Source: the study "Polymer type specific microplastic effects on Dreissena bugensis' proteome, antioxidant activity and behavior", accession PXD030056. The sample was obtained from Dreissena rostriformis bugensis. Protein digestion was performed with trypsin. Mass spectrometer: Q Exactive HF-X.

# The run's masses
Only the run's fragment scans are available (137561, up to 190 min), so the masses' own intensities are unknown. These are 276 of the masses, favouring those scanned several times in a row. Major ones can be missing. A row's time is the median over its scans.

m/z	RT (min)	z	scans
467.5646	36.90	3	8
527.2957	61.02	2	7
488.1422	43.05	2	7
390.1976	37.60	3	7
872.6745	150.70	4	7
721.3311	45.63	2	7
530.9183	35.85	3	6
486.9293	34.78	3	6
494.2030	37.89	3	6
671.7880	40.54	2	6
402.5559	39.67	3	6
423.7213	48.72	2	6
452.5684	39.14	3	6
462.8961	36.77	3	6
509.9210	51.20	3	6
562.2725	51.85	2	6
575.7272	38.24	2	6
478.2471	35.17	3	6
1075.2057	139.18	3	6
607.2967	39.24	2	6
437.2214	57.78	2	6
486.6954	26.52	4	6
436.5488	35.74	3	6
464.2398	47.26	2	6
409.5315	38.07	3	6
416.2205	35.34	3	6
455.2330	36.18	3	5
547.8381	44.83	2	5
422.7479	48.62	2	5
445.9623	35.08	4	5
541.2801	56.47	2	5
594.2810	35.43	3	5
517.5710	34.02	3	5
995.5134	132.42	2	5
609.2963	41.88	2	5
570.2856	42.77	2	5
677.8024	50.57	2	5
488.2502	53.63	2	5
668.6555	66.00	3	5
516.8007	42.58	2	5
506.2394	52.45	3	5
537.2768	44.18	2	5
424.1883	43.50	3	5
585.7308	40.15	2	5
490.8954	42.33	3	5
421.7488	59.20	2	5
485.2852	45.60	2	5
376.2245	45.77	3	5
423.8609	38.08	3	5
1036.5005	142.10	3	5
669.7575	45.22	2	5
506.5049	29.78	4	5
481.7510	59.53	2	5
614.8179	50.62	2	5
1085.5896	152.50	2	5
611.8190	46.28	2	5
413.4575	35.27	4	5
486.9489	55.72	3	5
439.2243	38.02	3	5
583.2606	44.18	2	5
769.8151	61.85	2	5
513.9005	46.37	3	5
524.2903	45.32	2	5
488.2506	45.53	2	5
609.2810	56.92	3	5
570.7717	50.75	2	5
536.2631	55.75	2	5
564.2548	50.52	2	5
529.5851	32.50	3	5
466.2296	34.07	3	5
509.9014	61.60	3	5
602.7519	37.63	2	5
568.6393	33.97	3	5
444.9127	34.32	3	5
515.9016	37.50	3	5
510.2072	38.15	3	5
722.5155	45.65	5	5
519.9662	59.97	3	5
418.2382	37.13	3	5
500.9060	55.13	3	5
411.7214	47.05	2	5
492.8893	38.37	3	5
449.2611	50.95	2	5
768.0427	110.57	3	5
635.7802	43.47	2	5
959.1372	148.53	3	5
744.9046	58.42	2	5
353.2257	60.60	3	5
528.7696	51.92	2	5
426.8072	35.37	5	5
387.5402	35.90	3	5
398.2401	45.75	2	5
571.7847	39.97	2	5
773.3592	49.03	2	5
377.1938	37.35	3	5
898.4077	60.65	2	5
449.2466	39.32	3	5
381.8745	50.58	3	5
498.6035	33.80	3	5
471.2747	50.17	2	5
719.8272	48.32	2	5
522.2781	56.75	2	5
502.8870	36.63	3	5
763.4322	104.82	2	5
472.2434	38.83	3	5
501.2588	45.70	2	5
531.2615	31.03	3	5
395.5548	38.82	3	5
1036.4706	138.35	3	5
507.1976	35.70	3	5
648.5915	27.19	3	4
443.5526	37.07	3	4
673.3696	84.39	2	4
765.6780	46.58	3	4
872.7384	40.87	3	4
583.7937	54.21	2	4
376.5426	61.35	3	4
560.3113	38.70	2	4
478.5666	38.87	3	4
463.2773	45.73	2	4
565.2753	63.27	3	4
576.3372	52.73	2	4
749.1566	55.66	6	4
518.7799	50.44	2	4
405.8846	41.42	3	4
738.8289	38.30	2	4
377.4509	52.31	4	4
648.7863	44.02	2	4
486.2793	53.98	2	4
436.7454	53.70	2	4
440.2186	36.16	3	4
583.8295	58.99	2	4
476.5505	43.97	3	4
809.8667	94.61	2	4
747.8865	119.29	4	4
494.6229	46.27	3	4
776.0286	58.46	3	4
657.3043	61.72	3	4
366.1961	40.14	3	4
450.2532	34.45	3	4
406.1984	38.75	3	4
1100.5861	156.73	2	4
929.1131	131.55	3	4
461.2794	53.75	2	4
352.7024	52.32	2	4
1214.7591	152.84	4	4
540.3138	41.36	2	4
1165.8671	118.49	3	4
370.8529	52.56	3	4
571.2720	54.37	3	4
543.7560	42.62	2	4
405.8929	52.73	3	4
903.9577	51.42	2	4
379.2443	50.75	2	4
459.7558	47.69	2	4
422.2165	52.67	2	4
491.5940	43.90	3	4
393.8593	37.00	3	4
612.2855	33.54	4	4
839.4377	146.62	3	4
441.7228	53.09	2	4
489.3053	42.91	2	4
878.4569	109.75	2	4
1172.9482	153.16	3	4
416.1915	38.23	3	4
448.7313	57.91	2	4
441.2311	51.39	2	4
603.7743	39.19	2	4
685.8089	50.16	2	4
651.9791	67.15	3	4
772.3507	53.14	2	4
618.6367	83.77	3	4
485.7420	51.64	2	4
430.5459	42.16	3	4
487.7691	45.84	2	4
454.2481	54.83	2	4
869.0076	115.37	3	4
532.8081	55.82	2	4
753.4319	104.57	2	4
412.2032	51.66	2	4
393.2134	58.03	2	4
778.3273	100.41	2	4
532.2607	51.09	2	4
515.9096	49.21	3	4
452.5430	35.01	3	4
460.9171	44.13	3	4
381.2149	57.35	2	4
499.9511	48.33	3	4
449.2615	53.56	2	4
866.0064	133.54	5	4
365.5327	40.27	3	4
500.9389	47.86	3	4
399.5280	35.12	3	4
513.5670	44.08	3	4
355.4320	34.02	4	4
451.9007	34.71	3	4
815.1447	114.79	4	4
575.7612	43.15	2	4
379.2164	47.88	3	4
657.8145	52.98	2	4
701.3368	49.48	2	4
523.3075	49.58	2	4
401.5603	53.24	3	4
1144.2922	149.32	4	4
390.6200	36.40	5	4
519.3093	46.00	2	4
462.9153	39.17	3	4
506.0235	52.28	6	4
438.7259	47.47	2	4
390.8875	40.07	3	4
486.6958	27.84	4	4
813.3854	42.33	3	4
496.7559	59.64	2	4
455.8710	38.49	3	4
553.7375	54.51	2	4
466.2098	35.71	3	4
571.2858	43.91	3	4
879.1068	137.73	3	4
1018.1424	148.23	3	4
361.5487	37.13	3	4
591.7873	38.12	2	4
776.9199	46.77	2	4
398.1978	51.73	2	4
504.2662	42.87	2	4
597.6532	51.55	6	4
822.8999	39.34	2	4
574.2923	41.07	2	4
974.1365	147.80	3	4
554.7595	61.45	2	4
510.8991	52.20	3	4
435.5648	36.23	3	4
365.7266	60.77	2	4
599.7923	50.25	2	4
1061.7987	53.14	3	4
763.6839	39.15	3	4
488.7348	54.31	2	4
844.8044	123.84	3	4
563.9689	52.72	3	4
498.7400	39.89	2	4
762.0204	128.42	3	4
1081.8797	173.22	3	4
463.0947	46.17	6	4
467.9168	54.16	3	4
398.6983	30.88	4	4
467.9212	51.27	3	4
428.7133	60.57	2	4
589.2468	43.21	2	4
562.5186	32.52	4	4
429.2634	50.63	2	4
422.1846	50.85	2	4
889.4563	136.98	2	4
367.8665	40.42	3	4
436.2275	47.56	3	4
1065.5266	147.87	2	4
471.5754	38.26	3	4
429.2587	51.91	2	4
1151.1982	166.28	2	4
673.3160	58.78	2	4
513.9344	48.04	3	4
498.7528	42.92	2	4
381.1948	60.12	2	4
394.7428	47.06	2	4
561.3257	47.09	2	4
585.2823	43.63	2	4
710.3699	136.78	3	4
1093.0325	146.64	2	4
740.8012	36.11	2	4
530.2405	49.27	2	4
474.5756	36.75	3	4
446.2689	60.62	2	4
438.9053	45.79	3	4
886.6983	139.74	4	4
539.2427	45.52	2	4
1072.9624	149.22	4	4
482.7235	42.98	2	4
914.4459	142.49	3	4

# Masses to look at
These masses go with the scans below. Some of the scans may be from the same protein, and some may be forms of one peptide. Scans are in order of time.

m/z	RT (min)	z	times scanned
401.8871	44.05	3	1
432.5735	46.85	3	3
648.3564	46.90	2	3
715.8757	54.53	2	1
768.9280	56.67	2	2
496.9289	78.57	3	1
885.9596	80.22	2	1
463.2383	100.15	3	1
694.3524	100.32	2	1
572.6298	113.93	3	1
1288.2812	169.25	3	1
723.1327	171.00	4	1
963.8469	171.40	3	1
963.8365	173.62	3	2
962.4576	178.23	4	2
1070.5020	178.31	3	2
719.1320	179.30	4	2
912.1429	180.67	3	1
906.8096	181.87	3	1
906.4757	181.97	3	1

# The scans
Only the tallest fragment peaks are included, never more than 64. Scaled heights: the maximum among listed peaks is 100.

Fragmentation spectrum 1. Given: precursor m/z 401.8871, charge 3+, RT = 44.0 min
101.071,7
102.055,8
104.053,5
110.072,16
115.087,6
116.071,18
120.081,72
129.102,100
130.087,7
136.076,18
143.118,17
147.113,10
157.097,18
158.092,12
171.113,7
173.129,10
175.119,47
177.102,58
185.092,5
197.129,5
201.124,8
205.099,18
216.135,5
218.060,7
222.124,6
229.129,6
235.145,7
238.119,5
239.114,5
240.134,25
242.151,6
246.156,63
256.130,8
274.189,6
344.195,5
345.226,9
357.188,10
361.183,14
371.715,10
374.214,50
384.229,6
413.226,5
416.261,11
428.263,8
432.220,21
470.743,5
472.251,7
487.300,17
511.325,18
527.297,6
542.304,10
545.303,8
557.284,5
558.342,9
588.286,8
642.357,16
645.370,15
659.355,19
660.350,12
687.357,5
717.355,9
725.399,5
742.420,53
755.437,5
Putative IDs:
#1 GFEKPSAIQAR - 0.99
Fragment annotation: y1 (175.119); y2 (246.156); y3 (374.214); y4 (487.300); y5 (558.342); y6 (645.370); y7 (742.420); y7 2+ (371.715); b2 (205.099); b7 (717.355); y1-NH3 (158.092); y2-NH3 (229.129); y3-NH3 (357.188); y7-NH3 (725.399); b9-H2O 2+ (470.743); a2 (177.102); int. PS-CO (157.097); int. PS (185.092); int. PSA-H2O (238.119); int. IQ (242.151); int. PSA (256.130); imm. Q (101.071); imm. E (102.055); imm. F (120.081)

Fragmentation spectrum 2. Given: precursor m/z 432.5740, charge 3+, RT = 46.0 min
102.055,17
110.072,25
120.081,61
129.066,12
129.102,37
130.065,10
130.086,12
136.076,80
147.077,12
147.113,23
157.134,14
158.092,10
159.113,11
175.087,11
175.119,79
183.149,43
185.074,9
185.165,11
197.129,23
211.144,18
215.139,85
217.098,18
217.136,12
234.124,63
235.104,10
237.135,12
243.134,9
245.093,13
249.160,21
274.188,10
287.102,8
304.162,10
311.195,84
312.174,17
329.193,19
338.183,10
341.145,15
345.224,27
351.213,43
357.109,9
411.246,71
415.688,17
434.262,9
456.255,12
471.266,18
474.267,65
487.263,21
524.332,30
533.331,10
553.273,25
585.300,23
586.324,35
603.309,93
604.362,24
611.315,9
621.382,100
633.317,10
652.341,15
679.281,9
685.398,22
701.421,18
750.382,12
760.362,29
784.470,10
Putative IDs:
#1 SSTVHVVVGTPGR - 0.90
Fragment annotation: y1 (175.119); y3 (329.193); y5 (487.263); y6 (586.324); y7 (685.398); y8 (784.470); b6 (611.315); y1-NH3 (158.092); a2 (147.077); imm. H (110.072)

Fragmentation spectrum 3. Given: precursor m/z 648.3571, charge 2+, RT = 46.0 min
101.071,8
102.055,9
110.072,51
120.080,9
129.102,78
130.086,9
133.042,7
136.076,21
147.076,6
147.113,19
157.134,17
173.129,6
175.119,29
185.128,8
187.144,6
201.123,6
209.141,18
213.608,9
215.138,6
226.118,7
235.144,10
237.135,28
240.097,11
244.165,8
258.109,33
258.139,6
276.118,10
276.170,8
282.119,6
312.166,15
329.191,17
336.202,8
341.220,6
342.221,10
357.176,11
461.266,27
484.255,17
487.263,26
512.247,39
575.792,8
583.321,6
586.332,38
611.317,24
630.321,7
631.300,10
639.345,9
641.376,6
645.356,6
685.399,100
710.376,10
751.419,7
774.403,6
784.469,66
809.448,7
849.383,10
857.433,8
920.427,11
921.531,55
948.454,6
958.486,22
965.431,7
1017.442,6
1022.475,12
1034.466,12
The same neutral mass as scan 2, at another charge and at about the same time. Recurring here: that scan's b6, y1, y3, y5, y6, y7 and y8.
Putative IDs:
#1 SSTVHVVVGTPGR - 0.99
Fragment annotation: y1 (175.119); y3 (329.191); y5 (487.263); y6 (586.332); y7 (685.399); y8 (784.469); y9 (921.531); y9 2+ (461.266); b3 (276.118); b5 (512.247); b6 (611.317); b7 (710.376); b8 (809.448); y3-NH3 (312.166); b3-H2O (258.109); b4-H2O (357.176); a2 (147.076); a5 (484.255); a6 (583.321); precursor-H2O 2+ (639.345); int. TV-CO (173.129); int. TV (201.123); int. VH-CO (209.141); int. VH (237.135); int. VHV (336.202); imm. H (110.072)

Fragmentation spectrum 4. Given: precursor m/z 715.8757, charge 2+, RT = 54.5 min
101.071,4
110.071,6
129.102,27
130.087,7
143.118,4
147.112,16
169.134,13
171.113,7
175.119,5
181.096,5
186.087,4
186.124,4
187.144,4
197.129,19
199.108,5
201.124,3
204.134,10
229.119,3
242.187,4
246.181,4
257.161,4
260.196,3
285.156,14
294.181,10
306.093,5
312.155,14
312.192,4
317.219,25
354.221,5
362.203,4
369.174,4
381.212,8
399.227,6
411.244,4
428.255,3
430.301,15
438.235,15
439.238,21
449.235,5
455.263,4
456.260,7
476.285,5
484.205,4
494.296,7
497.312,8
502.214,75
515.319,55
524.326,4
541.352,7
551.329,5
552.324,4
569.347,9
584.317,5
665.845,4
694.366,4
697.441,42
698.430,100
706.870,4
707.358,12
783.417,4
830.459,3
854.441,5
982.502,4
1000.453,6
Putative IDs: unidentified

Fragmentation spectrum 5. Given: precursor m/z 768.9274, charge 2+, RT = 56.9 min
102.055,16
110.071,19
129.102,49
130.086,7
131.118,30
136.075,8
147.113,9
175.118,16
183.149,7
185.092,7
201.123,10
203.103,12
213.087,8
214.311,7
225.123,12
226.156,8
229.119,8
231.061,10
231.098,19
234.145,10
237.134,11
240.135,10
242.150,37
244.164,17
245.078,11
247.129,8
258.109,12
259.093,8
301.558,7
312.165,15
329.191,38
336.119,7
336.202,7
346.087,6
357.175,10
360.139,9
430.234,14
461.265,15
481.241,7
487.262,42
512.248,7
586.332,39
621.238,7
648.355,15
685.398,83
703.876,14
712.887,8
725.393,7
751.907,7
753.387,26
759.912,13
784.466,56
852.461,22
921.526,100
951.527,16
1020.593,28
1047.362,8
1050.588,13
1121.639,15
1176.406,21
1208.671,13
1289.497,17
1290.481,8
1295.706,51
Compared with scan 2, the neutral mass is about 241.14 Da heavier. Shared peaks include that scan's y1, y3, y5, y6, y7 and y8. Moved by the same mass: that scan's b6 to 852.461 (b8 here).
Putative IDs:
#1 LQSSTVHVVVGTPGR - 0.99
Fragment annotation: y1 (175.118); y3 (329.191); y5 (487.262); y6 (586.332); y7 (685.398); y8 (784.466); y9 (921.526); y9 2+ (461.265); y10 (1020.593); y11 (1121.639); y13 (1295.706); y13 2+ (648.355); b2 (242.150); b7 (753.387); b8 (852.461); b9 (951.527); b10 (1050.588); b12 (1208.671); y3-NH3 (312.165); y14-NH3 2+ (703.876); b2-NH3 (225.123); a7 (725.393); int. TV (201.123); int. VH (237.134); int. VHV (336.202); imm. H (110.071)

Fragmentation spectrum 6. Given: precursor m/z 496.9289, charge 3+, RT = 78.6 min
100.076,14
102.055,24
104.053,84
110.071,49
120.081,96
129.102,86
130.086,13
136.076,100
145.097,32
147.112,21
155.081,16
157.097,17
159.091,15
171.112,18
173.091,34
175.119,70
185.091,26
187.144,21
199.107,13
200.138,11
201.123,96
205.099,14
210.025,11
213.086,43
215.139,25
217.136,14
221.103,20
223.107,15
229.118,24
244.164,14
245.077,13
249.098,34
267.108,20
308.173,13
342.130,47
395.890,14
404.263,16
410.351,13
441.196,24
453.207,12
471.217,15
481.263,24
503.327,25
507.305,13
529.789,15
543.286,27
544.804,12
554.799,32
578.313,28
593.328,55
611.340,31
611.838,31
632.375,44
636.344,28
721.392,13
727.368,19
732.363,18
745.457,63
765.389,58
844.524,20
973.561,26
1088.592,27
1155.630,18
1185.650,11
Putative IDs:
#1 ATMPDEVLEVTKR - 0.99
Fragment annotation: y1 (175.119); y3 (404.263); y4 (503.327); y5 (632.375); y6 (745.457); y7 (844.524); y8 (973.561); y9 (1088.592); y9 2+ (544.804); y10 (1185.650); y10 2+ (593.328); y10 3+ (395.890); b2 (173.091); y5-NH3 2+ (308.173); b2-H2O (155.081); a2 (145.097); int. PDE (342.130); int. PDEV (441.196); imm. E (102.055); imm. M (104.053)

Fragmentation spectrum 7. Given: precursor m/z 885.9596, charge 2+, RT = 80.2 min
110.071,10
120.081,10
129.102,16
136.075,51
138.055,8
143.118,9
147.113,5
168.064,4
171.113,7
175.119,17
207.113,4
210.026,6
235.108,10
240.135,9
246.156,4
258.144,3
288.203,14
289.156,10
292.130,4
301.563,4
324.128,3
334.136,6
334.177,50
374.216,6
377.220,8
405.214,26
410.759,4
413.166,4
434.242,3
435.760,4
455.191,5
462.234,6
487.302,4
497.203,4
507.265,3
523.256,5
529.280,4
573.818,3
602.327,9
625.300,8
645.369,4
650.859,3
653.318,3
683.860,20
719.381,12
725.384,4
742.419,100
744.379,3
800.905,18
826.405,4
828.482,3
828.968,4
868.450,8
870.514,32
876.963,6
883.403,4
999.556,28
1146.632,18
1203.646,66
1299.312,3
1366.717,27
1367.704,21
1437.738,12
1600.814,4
Against scan 1, this peptide measures about 567.27 Da heavier. Recurring here: that scan's y1, y2, y3, y4, y6 and y7.
Putative IDs:
#1 GIYAYGFEKPSAIQAR - 0.99
Fragment annotation: y1 (175.119); y2 (246.156); y3 (374.216); y4 (487.302); y6 (645.369); y7 (742.419); y8 (870.514); y8 2+ (435.760); y9 (999.556); y10 (1146.632); y10 2+ (573.818); y11 (1203.646); y11 2+ (602.327); y12 (1366.717); y12 2+ (683.860); y13 (1437.738); y13 2+ (719.381); y14 (1600.814); y14 2+ (800.905); b2 (171.113); b3 (334.177); b4 (405.214); b6 (625.300); y7-NH3 (725.384); b8-H2O (883.403); a2 (143.118); a4 (377.220); precursor-H2O 2+ (876.963); int. YA-CO (207.113); int. YA (235.108); int. EK-H2O (240.135); int. EK (258.144); int. AYG (292.130); int. YAYG (455.191); int. GFEK (462.234); int. YGFE (497.203); imm. F (120.081); imm. Y (136.075)

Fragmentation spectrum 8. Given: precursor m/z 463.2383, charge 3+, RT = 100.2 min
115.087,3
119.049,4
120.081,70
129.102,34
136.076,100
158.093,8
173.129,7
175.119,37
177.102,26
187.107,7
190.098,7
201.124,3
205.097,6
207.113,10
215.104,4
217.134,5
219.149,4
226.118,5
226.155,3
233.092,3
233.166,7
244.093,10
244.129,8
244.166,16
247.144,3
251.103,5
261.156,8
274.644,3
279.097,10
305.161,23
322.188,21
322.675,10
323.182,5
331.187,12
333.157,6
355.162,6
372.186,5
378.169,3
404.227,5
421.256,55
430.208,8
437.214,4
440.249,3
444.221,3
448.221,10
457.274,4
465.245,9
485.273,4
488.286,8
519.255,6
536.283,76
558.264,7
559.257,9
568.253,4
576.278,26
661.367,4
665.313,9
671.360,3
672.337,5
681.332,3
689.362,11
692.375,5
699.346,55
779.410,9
Putative IDs:
#1 GFKDQIYDVFR - 0.99
Fragment annotation: y1 (175.119); y2 (322.188); y3 (421.256); y4 (536.283); y5 (699.346); b2 (205.097); b4 (448.221); b5 (576.278); b6 (689.362); y1-NH3 (158.093); y2-NH3 (305.161); y3-NH3 (404.227); y4-NH3 (519.255); y5-H2O (681.332); b4-H2O (430.208); b5-H2O (558.264); b5-NH3 (559.257); b6-NH3 (672.337); a2 (177.102); a6 (661.367); int. DV-CO (187.107); int. DV (215.104); int. VF-CO (219.149); int. DQ (244.093); int. KD (244.129); int. VF (247.144); int. YD-CO (251.103); int. YD (279.097); int. KDQ (372.186); int. YDV (378.169); int. KDQI (485.273); imm. F (120.081); imm. Y (136.076)

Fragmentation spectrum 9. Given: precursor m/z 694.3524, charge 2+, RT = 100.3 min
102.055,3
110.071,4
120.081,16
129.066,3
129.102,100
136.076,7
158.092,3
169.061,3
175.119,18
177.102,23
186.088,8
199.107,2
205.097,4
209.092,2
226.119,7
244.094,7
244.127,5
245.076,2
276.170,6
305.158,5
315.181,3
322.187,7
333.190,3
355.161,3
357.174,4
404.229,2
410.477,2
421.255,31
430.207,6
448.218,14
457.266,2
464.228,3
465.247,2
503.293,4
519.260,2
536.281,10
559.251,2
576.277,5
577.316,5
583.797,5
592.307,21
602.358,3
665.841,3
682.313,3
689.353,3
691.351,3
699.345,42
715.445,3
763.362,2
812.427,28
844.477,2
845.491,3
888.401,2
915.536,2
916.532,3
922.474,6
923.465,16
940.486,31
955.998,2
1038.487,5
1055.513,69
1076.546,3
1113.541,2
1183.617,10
Same neutral mass as scan 8, at another charge and at about the same time. Shared peaks include scan 8's b2, b4, b5, y1, y2, y3, y4 and y5.
Putative IDs:
#1 GFKDQIYDVFR - 0.99
Fragment annotation: y1 (175.119); y2 (322.187); y3 (421.255); y4 (536.281); y5 (699.345); y6 (812.427); y7 (940.486); y8 (1055.513); y9 (1183.617); y9 2+ (592.307); y10 2+ (665.841); b2 (205.097); b3 (333.190); b4 (448.218); b5 (576.277); y1-NH3 (158.092); y2-NH3 (305.158); y3-NH3 (404.229); y4-NH3 (519.260); y5-NH3 (682.313); y7-H2O (922.474); y7-NH3 (923.465); y8-NH3 (1038.487); y9-NH3 2+ (583.797); b3-H2O (315.181); b4-H2O (430.207); b5-NH3 (559.251); a2 (177.102); int. DQ (244.094); int. KD (244.127); int. FK (276.170); int. DQI (357.174); imm. F (120.081); imm. Y (136.076)
Probable co-eluting peptide: GHPIGATGLAQC(cam)AELVSQLR, charge 3, m/z 693.36; its peaks: y4 (503.293); y5 (602.358); b8 (691.351); y6 (715.445)

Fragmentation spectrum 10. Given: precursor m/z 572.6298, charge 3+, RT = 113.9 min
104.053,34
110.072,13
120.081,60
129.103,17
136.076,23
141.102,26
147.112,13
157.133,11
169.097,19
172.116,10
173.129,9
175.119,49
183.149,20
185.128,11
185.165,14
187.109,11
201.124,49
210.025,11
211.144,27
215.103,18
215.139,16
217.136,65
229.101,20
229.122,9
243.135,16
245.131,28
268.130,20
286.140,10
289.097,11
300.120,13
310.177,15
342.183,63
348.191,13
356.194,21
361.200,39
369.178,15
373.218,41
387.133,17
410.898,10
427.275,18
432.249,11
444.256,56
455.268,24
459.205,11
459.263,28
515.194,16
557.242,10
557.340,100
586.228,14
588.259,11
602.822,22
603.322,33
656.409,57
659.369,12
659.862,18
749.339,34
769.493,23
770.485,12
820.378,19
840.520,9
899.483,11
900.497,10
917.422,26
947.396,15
Putative IDs:
#1 VDFPEC(cam)QALVLAPTR - 0.99
Fragment annotation: y1 (175.119); y3 (373.218); y4 (444.256); y5 (557.340); y6 (656.409); y7 (769.493); b2 (215.103); b8 (947.396); y3-NH3 (356.194); a2 (187.109); int. PEC(cam) (387.133); int. PEC(cam)Q (515.194); int. PEC(cam)QA (586.228); imm. F (120.081)

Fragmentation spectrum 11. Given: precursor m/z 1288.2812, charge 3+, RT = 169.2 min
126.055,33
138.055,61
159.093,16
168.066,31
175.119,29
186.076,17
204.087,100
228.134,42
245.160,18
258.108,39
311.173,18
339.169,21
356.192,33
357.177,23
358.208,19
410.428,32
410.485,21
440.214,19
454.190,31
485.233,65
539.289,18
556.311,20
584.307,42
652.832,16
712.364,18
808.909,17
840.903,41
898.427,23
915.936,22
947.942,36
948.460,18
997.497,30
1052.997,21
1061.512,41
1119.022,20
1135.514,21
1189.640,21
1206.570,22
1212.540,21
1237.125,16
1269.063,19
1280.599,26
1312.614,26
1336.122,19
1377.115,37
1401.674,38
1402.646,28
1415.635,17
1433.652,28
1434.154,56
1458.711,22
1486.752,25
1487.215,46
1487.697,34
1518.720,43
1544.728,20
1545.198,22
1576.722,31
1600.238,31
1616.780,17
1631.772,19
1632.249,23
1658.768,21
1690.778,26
Putative IDs:
#1 GGIQEVQDGIIESNWDQVVDNFDDM(ox)NLREELLR - 0.99
Fragment annotation: y1 (175.119); y9 (1189.640); y10 2+ (652.832); y13 2+ (840.903); y14 2+ (898.427); y15 2+ (947.942); y17 2+ (1061.512); y18 2+ (1119.022); y21 2+ (1312.614); y22 2+ (1377.115); y23 2+ (1433.652); y25 2+ (1518.720); b3 (228.134); b4 (356.192); b5 (485.233); b6 (584.307); b7 (712.364); b10 (997.497); y11-H2O (1401.674); y11-NH3 (1402.646); y13-CH4SO 2+ (808.909); y17-NH3 2+ (1052.997); y21-CH4SO 2+ (1280.599); y27-NH3 2+ (1631.772); b4-NH3 (339.169); b29-NH3 2+ (1658.768); a6 (556.311); int. QE (258.108); int. QEV (357.177); imm. W (159.093); y23 2+ M+1 (1434.154)

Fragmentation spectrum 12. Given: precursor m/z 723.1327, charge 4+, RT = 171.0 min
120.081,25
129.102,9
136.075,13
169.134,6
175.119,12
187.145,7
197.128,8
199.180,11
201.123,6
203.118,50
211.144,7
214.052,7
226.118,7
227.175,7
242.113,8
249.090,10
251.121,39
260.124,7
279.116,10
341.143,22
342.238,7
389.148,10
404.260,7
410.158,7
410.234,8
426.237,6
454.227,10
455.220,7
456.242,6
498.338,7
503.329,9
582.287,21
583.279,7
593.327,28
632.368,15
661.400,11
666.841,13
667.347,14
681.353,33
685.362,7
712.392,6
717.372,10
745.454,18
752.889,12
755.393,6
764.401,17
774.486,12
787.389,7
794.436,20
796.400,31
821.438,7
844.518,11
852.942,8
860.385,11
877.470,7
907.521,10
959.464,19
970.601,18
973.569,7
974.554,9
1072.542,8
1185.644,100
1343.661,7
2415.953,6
Relative to scan 6, this peptide measures about 1400.74 Da heavier. Recurring here: scan 6's y1, y3, y4, y5, y6, y7, y8 and y10 2+.
Putative IDs:
#1 FMPQDIQVILLSATM(ox)PDEVLEVTKR - 0.99
Fragment annotation: y1 (175.119); y3 (404.260); y4 (503.329); y5 (632.368); y6 (745.454); y7 (844.518); y8 (973.569); y10 2+ (593.327); y11 2+ (666.841); y12 2+ (717.372); y13 2+ (752.889); y14 2+ (796.400); y15 2+ (852.942); b2 (279.116); b7 (860.385); b8 (959.464); b9 (1072.542); b10 (1185.644); y14-CH4SO 2+ (764.401); y14-H2O 2+ (787.389); a2 (251.121); int. IL-CO (199.180); int. LS (201.123); int. PQ (226.118); int. IL (227.175); int. SAT-H2O (242.113); int. TM(ox) (249.090); int. SAT (260.124); int. PQD (341.143); int. PQDI (454.227); int. DIQV (456.242); int. PQDIQ (582.287); int. PQDIQV (681.353); imm. F (120.081); y11 2+ M+1 (667.347)

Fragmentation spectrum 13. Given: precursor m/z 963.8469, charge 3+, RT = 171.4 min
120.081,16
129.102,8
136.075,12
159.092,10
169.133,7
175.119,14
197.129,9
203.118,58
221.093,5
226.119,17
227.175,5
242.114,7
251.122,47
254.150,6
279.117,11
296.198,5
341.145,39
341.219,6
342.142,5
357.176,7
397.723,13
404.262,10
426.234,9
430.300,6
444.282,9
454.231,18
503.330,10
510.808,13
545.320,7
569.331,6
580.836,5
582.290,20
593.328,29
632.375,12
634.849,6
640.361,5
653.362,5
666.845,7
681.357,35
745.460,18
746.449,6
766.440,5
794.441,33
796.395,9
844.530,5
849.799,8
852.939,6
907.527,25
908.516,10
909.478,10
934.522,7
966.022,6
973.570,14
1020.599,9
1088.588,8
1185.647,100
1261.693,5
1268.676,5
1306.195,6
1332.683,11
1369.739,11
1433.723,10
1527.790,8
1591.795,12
The same neutral mass as scan 12, in a different charge state and at about the same time. The peaks in common include scan 12's y5, y6, y7, y8, y10 2+, y11 2+, y14 2+ and y15 2+.
Putative IDs:
#1 FMPQDIQVILLSATM(ox)PDEVLEVTKR - 0.90
Fragment annotation: y1 (175.119); y3 (404.262); y4 (503.330); y5 (632.375); y6 (745.460); y7 (844.530); y8 (973.570); y9 (1088.588); y10 2+ (593.328); y11 (1332.683); y11 2+ (666.845); y12 (1433.723); y14 (1591.795); y14 2+ (796.395); y15 2+ (852.939); y16 2+ (909.478); y17 2+ (966.022); y23 2+ (1306.195); b2 (279.117); b10 (1185.647); y11-CH4SO (1268.676); y11-CH4SO 2+ (634.849); y12-CH4SO (1369.739); a2 (251.122); int. PQ (226.119); int. IL (227.175); int. PQD (341.145); int. IQV (341.219); int. QDI (357.176); int. PQDI (454.231); int. PQDIQ (582.290); int. PQDIQV (681.357); imm. F (120.081)

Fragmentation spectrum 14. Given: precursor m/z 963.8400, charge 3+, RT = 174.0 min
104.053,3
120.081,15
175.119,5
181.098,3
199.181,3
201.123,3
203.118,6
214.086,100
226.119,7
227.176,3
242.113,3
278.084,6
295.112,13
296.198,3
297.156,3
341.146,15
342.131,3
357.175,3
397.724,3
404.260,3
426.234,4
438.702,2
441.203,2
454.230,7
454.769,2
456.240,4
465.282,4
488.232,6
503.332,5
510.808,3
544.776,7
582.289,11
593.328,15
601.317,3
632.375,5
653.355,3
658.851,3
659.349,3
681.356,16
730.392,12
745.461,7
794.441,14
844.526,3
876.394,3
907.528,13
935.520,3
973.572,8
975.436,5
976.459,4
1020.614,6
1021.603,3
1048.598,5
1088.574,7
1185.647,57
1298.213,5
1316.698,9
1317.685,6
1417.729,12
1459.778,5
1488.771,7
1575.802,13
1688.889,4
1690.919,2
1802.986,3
Same neutral mass as scan 12, in a different charge state, but 3 min later. A modification may sit on another residue here, which would move the fragments between the two sites. The peaks in common include that scan's y1, y3, y4, y5, y6, y7, y8 and y10 2+.
Putative IDs:
#1 FM(ox)PQDIQVILLSATMPDEVLEVTKR - 0.99
Fragment annotation: y1 (175.119); y3 (404.260); y4 (503.332); y5 (632.375); y6 (745.461); y7 (844.526); y8 (973.572); y10 (1185.647); y10 2+ (593.328); y11 (1316.698); y11 2+ (658.851); y12 (1417.729); y13 (1488.771); y14 (1575.802); y15 (1688.889); y23 2+ (1298.213); b2 (295.112); b7 (876.394); int. PQD (341.146); int. PDE (342.131); int. QDI (357.175); int. PQDI (454.230); int. PQDIQ (582.289); int. PQDIQV (681.356); imm. M (104.053); imm. F (120.081); y11 2+ M+1 (659.349)

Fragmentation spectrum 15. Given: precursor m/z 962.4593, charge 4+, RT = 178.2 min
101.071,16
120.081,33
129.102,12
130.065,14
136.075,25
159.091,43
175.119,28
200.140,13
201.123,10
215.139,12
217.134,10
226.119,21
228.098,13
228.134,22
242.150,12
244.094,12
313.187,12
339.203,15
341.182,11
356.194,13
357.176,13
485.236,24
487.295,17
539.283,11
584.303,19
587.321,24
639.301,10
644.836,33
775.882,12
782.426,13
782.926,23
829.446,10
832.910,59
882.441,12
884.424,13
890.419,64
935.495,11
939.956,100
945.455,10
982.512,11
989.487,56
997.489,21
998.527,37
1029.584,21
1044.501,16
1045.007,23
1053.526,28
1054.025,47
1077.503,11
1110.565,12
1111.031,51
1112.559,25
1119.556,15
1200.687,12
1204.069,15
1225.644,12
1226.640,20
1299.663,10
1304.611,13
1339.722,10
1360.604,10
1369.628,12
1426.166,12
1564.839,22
Compared with scan 11, this peptide measures about 16.01 Da lighter. The peaks in common include that scan's b3, b4, b5, b6, b10 and y1. Shifted by that mass, divided by the ion's charge: that scan's y10 2+ to 644.836, y13 2+ to 832.910, y14 2+ to 890.419, y15 2+ to 939.956, y17 2+ to 1053.526.
Putative IDs:
#1 GGIQEVQDGIIESNWDQVVDNFDDMNLREELLR - 0.99
Fragment annotation: y1 (175.119); y9 2+ (587.321); y10 2+ (644.836); y12 2+ (775.882); y13 2+ (832.910); y14 2+ (890.419); y15 2+ (939.956); y16 2+ (989.487); y17 2+ (1053.526); y18 2+ (1111.031); y19 2+ (1204.069); y21 2+ (1304.611); b3 (228.134); b4 (356.194); b5 (485.236); b6 (584.303); b9 (884.424); b10 (997.489); b11 (1110.565); y17-H2O 2+ (1044.501); y17-NH3 2+ (1045.007); y22-NH3 2+ (1360.604); a3 (200.140); int. IQ (242.150); int. QD (244.094); int. QEV (357.176); imm. Q (101.071); imm. F (120.081); imm. W (159.091); y17 2+ M+1 (1054.025)

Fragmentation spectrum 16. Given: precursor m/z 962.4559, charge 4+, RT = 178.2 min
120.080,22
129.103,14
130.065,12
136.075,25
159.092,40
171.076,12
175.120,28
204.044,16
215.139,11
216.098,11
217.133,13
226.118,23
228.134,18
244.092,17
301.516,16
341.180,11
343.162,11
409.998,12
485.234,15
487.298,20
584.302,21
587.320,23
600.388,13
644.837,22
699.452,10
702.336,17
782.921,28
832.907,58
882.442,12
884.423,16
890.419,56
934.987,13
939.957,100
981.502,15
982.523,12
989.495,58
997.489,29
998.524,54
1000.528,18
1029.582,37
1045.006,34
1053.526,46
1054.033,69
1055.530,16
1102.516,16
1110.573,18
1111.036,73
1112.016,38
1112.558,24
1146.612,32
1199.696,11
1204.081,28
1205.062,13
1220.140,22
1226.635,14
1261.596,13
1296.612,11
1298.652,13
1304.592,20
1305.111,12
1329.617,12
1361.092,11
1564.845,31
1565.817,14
Same precursor as scan 15 and at about the same time. Recurring here: that scan's y13 2+, y14 2+, y15 2+, y16 2+, y17 2+, y18 2+, y19 2+ and y21 2+.
Putative IDs:
#1 GGIQEVQDGIIESNWDQVVDNFDDMNLREELLR - 0.99
Fragment annotation: y1 (175.120); y9 2+ (587.320); y10 2+ (644.837); y13 2+ (832.907); y14 2+ (890.419); y15 2+ (939.957); y16 2+ (989.495); y17 2+ (1053.526); y18 2+ (1111.036); y19 2+ (1204.081); y21 2+ (1304.592); b3 (228.134); b5 (485.234); b6 (584.302); b9 (884.423); b10 (997.489); b11 (1110.573); y17-NH3 2+ (1045.006); y18-NH3 2+ (1102.516); int. QD-CO (216.098); int. QD (244.092); int. VQD (343.162); imm. F (120.080); imm. W (159.092); y17 2+ M+1 (1054.033)

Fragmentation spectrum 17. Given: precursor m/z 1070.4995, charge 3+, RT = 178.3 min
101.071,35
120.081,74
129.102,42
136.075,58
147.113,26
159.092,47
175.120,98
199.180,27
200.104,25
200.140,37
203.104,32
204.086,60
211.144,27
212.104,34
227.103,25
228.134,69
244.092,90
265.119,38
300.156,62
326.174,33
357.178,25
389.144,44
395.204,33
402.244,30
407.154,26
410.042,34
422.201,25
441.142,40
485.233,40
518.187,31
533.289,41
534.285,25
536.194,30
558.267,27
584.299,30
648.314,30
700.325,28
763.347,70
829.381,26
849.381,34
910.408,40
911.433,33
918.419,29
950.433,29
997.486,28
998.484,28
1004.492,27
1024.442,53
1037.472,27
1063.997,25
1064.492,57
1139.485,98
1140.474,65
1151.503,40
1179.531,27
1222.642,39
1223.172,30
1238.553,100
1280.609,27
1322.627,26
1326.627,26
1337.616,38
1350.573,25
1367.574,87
Putative IDs:
#1 GGIQEVQDGIIESNWDQVVDNFDDMNLR isolated at M+3 - 0.95
Fragment annotation: y1 (175.120); y3 (402.244); y4 (533.289); y5 (648.314); y6 (763.347); y7 (910.408); y8 (1024.442); y9 (1139.485); y10 (1238.553); y11 (1337.616); b3 (228.134); b5 (485.233); b6 (584.299); b10 (997.486); b13 (1326.627); a3 (200.140); int. QEV (357.178); imm. Q (101.071); imm. F (120.081); imm. W (159.092); b10 M+1 (998.484)

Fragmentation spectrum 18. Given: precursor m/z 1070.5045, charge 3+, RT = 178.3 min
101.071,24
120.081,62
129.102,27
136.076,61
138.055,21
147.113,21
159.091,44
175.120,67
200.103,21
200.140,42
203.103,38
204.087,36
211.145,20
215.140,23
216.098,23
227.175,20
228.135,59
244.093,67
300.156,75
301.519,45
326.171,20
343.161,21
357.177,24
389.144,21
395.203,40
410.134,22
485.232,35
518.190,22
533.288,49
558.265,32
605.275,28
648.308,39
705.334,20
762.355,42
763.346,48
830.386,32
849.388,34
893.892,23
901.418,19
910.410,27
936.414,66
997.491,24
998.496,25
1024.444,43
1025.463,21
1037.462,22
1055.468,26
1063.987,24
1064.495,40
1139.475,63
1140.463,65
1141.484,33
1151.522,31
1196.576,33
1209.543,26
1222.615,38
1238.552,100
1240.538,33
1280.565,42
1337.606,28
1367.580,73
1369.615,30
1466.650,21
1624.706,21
Putative IDs:
#1 GGIQEVQDGIIESNWDQVVDNFDDMNLR isolated at M+3 - 0.80
#2 GGIQEVQDGIIESNWDQ(deam)VVDNFDDMNLR isolated at M+2 - 0.05
#3 something unlisted - 0.15
A deamidated peptide is hard to tell from a heavier isotope of the unmodified one.
Fragment annotation for the first candidate: y1 (175.120); y4 (533.288); y5 (648.308); y6 (763.346); y7 (910.410); y8 (1024.444); y9 (1139.475); y10 (1238.552); y11 (1337.606); b3 (228.135); b5 (485.232); b10 (997.491); b12-NH3 (1222.615); a3 (200.140); int. VQD (343.161); int. QEV (357.177); imm. Q (101.071); imm. F (120.081); imm. W (159.091); b10 M+1 (998.496)

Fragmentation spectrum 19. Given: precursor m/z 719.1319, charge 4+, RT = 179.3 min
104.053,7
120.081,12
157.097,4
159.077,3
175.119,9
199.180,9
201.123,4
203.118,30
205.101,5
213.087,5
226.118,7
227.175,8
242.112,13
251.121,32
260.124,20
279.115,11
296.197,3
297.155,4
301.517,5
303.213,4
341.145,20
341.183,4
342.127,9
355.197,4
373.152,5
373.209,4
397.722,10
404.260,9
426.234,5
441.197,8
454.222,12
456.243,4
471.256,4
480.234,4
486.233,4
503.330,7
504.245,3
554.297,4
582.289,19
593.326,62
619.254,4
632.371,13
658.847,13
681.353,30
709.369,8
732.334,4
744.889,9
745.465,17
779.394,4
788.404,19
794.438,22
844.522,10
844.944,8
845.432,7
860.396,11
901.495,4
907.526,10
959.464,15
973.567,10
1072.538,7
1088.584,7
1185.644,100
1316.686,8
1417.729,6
Against scan 14, this peptide measures about 16.00 Da lighter. The peaks in common include scan 14's y4, y5, y7, y8, y10 2+, y11, y11 2+ and y12. Shifted by that mass: that scan's b2 to 279.115, b7 to 860.396.
Putative IDs:
#1 FMPQDIQVILLSATMPDEVLEVTKR - 0.99
Fragment annotation: y1 (175.119); y2 (303.213); y3 (404.260); y4 (503.330); y5 (632.371); y7 (844.522); y8 (973.567); y9 (1088.584); y10 2+ (593.326); y11 (1316.686); y11 2+ (658.847); y12 (1417.729); y12 2+ (709.369); y13 2+ (744.889); y14 2+ (788.404); y15 2+ (844.944); y16 2+ (901.495); b2 (279.115); b5 (619.254); b6 (732.334); b7 (860.396); b8 (959.464); b9 (1072.538); y14-H2O 2+ (779.394); a2 (251.121); int. SA (159.077); int. IL-CO (199.180); int. LS (201.123); int. PD (213.087); int. PQ (226.118); int. IL (227.175); int. SAT-H2O (242.112); int. SAT (260.124); int. PQD (341.145); int. PDE (342.127); int. LSAT (373.209); int. PDEV (441.197); int. DIQV (456.243); int. PQDIQ (582.289); int. PQDIQV (681.353); imm. M (104.053); imm. F (120.081)

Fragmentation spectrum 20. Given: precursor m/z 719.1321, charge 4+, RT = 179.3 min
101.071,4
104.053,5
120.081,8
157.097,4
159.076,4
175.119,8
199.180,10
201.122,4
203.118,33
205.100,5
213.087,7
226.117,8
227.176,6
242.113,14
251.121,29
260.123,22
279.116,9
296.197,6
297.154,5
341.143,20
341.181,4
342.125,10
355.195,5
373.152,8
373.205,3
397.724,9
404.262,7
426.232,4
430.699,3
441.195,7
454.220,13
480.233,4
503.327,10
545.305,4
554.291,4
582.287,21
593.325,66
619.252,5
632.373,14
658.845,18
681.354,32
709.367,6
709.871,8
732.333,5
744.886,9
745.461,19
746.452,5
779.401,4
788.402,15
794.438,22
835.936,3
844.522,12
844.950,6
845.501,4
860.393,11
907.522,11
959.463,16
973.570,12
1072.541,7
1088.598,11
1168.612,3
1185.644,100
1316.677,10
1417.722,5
The same precursor as scan 19 and at about the same time. Recurring here: that scan's y10 2+, y11, y11 2+, y12, y12 2+, y13 2+, y14 2+ and y15 2+.
Putative IDs:
#1 FMPQDIQVILLSATMPDEVLEVTKR - 0.99
Fragment annotation: y1 (175.119); y3 (404.262); y4 (503.327); y5 (632.373); y6 (745.461); y7 (844.522); y8 (973.570); y9 (1088.598); y10 2+ (593.325); y11 (1316.677); y11 2+ (658.845); y12 (1417.722); y12 2+ (709.367); y13 2+ (744.886); y14 2+ (788.402); y15 2+ (844.950); b2 (279.116); b5 (619.252); b6 (732.333); b7 (860.393); b8 (959.463); b9 (1072.541); b10 (1185.644); y14-H2O 2+ (779.401); y15-H2O 2+ (835.936); b10-NH3 (1168.612); a2 (251.121); int. SA (159.076); int. IL-CO (199.180); int. LS (201.122); int. PD (213.087); int. PQ (226.117); int. IL (227.176); int. SAT-H2O (242.113); int. SAT (260.123); int. PQD (341.143); int. LSAT (373.205); int. PDEV (441.195); int. PQDIQ (582.287); int. PQDIQV (681.354); imm. Q (101.071); imm. M (104.053); imm. F (120.081); y12 2+ M+1 (709.871)

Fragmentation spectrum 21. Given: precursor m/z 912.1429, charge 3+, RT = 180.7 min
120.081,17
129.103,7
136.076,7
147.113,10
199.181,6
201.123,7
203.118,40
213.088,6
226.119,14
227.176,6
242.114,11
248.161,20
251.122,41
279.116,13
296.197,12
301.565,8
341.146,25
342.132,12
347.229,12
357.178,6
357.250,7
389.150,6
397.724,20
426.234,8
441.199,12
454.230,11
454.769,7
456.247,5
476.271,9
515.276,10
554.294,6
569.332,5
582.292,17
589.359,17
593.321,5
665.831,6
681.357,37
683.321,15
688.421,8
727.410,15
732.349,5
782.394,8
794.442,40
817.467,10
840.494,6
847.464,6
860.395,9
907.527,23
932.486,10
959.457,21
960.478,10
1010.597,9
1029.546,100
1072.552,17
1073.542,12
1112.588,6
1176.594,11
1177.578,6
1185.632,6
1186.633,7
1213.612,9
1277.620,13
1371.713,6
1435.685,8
Putative IDs:
#1 FMPQDIQVILLSATM(ox)PDEVLEVTK isolated at M+1 - 0.99
Fragment annotation: y1 (147.113); y2 (248.161); y3 (347.229); y4 (476.271); y5 (589.359); y6 (688.421); y7 (817.467); y8 (932.486); y9 (1029.546); y9 2+ (515.276); y10 (1176.594); y11 (1277.620); y13 (1435.685); b2 (279.116); b6 (732.349); b7 (860.395); b8 (959.457); b9 (1072.552); b10 (1185.632); y1-H2O (129.103); y10-CH4SO (1112.588); y12-H2O 2+ (665.831); a2 (251.122); int. IL-CO (199.181); int. LS (201.123); int. PD (213.088); int. PQ (226.119); int. IL (227.176); int. PQD (341.146); int. PDE (342.132); int. QDI (357.178); int. PDEV (441.199); int. PQDI (454.230); int. DIQV (456.247); int. PQDIQV (681.357); int. PDEVLE (683.321); imm. F (120.081); b10 M+1 (1186.633)

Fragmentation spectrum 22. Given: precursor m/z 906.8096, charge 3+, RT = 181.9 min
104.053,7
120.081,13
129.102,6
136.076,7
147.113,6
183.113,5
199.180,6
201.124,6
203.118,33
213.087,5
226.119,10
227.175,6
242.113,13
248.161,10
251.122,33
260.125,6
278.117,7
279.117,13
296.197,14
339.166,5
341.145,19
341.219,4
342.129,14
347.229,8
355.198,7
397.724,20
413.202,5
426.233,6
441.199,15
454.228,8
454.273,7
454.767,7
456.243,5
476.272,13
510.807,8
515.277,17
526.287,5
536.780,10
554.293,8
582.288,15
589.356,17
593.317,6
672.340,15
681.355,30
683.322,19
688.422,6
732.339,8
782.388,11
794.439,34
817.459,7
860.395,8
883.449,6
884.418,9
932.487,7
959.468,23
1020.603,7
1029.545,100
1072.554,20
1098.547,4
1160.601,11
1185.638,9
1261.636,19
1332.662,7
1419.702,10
Putative IDs:
#1 FMPQDIQVILLSATMPDEVLEVTK isolated at M+1 - 0.99
Fragment annotation: y1 (147.113); y2 (248.161); y3 (347.229); y4 (476.272); y5 (589.356); y6 (688.422); y7 (817.459); y8 (932.487); y9 (1029.545); y9 2+ (515.277); y10 (1160.601); y11 (1261.636); y12 (1332.662); y13 (1419.702); b2 (279.117); b6 (732.339); b7 (860.395); b8 (959.468); b9 (1072.554); b10 (1185.638); y1-H2O (129.102); a2 (251.122); int. LS-H2O (183.113); int. IL-CO (199.180); int. LS (201.124); int. PD (213.087); int. PQ (226.119); int. IL (227.175); int. SAT-H2O (242.113); int. SAT (260.125); int. PQD (341.145); int. IQV (341.219); int. PDE (342.129); int. PDEV (441.199); int. PQDI (454.228); int. DIQV (456.243); int. PQDIQ (582.288); int. PQDIQV (681.355); int. PDEVLE (683.322); imm. M (104.053); imm. F (120.081)

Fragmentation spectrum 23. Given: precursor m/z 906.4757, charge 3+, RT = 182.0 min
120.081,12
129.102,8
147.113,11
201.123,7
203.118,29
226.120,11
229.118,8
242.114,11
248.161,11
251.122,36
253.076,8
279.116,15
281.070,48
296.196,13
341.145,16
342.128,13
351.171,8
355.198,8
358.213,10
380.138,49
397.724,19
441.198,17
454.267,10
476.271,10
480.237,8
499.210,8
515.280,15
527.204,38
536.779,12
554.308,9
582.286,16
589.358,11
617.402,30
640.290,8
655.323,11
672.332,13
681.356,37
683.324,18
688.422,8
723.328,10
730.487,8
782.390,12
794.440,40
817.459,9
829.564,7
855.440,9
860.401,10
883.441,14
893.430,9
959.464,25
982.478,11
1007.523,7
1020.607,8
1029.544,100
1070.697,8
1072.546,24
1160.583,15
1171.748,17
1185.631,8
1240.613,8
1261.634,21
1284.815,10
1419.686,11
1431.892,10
Relative to scan 19, the neutral mass is about 156.09 Da lighter. The peaks in common include that scan's b2, b7, b8 and b9. Moved by the same mass, divided by the ion's charge: scan 19's y3 to 248.161 (y2 here), y5 to 476.271 (y4 here), y7 to 688.422 (y6 here), y8 to 817.459 (y7 here), y10 2+ to 515.280 (y9 2+ here).
Putative IDs:
#1 FMPQDIQVILLSATMPDEVLEVTK - 0.99
Fragment annotation: y1 (147.113); y2 (248.161); y4 (476.271); y5 (589.358); y6 (688.422); y7 (817.459); y9 (1029.544); y9 2+ (515.280); y10 (1160.583); y11 (1261.634); y13 (1419.686); b2 (279.116); b7 (860.401); b8 (959.464); b9 (1072.546); b10 (1185.631); y1-H2O (129.102); a2 (251.122); int. PQD (341.145); int. PDE (342.128); int. PDEV (441.198); int. PQDIQ (582.286); int. PQDIQV (681.356); int. PDEVLE (683.324); imm. F (120.081)

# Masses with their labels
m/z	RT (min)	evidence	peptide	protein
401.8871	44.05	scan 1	GFEKPSAIQAR	RNA helicase (A0A9D4G8B3)
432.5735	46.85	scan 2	SSTVHVVVGTPGR	RNA helicase (A0A9D4G8B3)
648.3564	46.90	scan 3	SSTVHVVVGTPGR	RNA helicase (A0A9D4G8B3)
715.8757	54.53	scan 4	unknown	-
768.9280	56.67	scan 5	LQSSTVHVVVGTPGR	RNA helicase (A0A9D4G8B3)
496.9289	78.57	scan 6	ATMPDEVLEVTKR	RNA helicase (A0A9D4G8B3)
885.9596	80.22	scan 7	GIYAYGFEKPSAIQAR	RNA helicase (A0A9D4G8B3)
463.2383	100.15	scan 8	GFKDQIYDVFR	RNA helicase (A0A9D4G8B3)
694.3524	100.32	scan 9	GFKDQIYDVFR	RNA helicase (A0A9D4G8B3)
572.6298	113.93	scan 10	VDFPEC(cam)QALVLAPTR	RNA helicase (A0A9D4G8B3)
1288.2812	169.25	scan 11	GGIQEVQDGIIESNWDQVVDNFDDM(ox)NLREELLR	RNA helicase (A0A9D4G8B3)
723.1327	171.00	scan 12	FMPQDIQVILLSATM(ox)PDEVLEVTKR	RNA helicase (A0A9D4G8B3)
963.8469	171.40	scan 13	FMPQDIQVILLSATM(ox)PDEVLEVTKR	RNA helicase (A0A9D4G8B3)
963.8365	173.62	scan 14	FM(ox)PQDIQVILLSATMPDEVLEVTKR	RNA helicase (A0A9D4G8B3)
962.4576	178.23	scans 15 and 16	GGIQEVQDGIIESNWDQVVDNFDDMNLREELLR	RNA helicase (A0A9D4G8B3)
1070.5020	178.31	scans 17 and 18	GGIQEVQDGIIESNWDQVVDNFDDMNLR isolated at M+3	RNA helicase (A0A9D4G8B3)
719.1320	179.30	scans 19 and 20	FMPQDIQVILLSATMPDEVLEVTKR	RNA helicase (A0A9D4G8B3)
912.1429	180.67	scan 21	FMPQDIQVILLSATM(ox)PDEVLEVTK isolated at M+1	RNA helicase (A0A9D4G8B3)
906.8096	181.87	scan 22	FMPQDIQVILLSATMPDEVLEVTK isolated at M+1	RNA helicase (A0A9D4G8B3)
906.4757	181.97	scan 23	FMPQDIQVILLSATMPDEVLEVTK	RNA helicase (A0A9D4G8B3)

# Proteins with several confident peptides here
- Scans 1, 2, 3, 5, 6, 7, 8, 9, 10, 11, 12, 13, 14, 15, 16, 17, 18, 19, 20, 21, 22 and 23: 11 peptides of RNA helicase (DPMN_140832, A0A9D4G8B3, Dreissena polymorpha). These scans cover residues 16-64, 99-113, 150-164 and 194-229 of its 409 residues.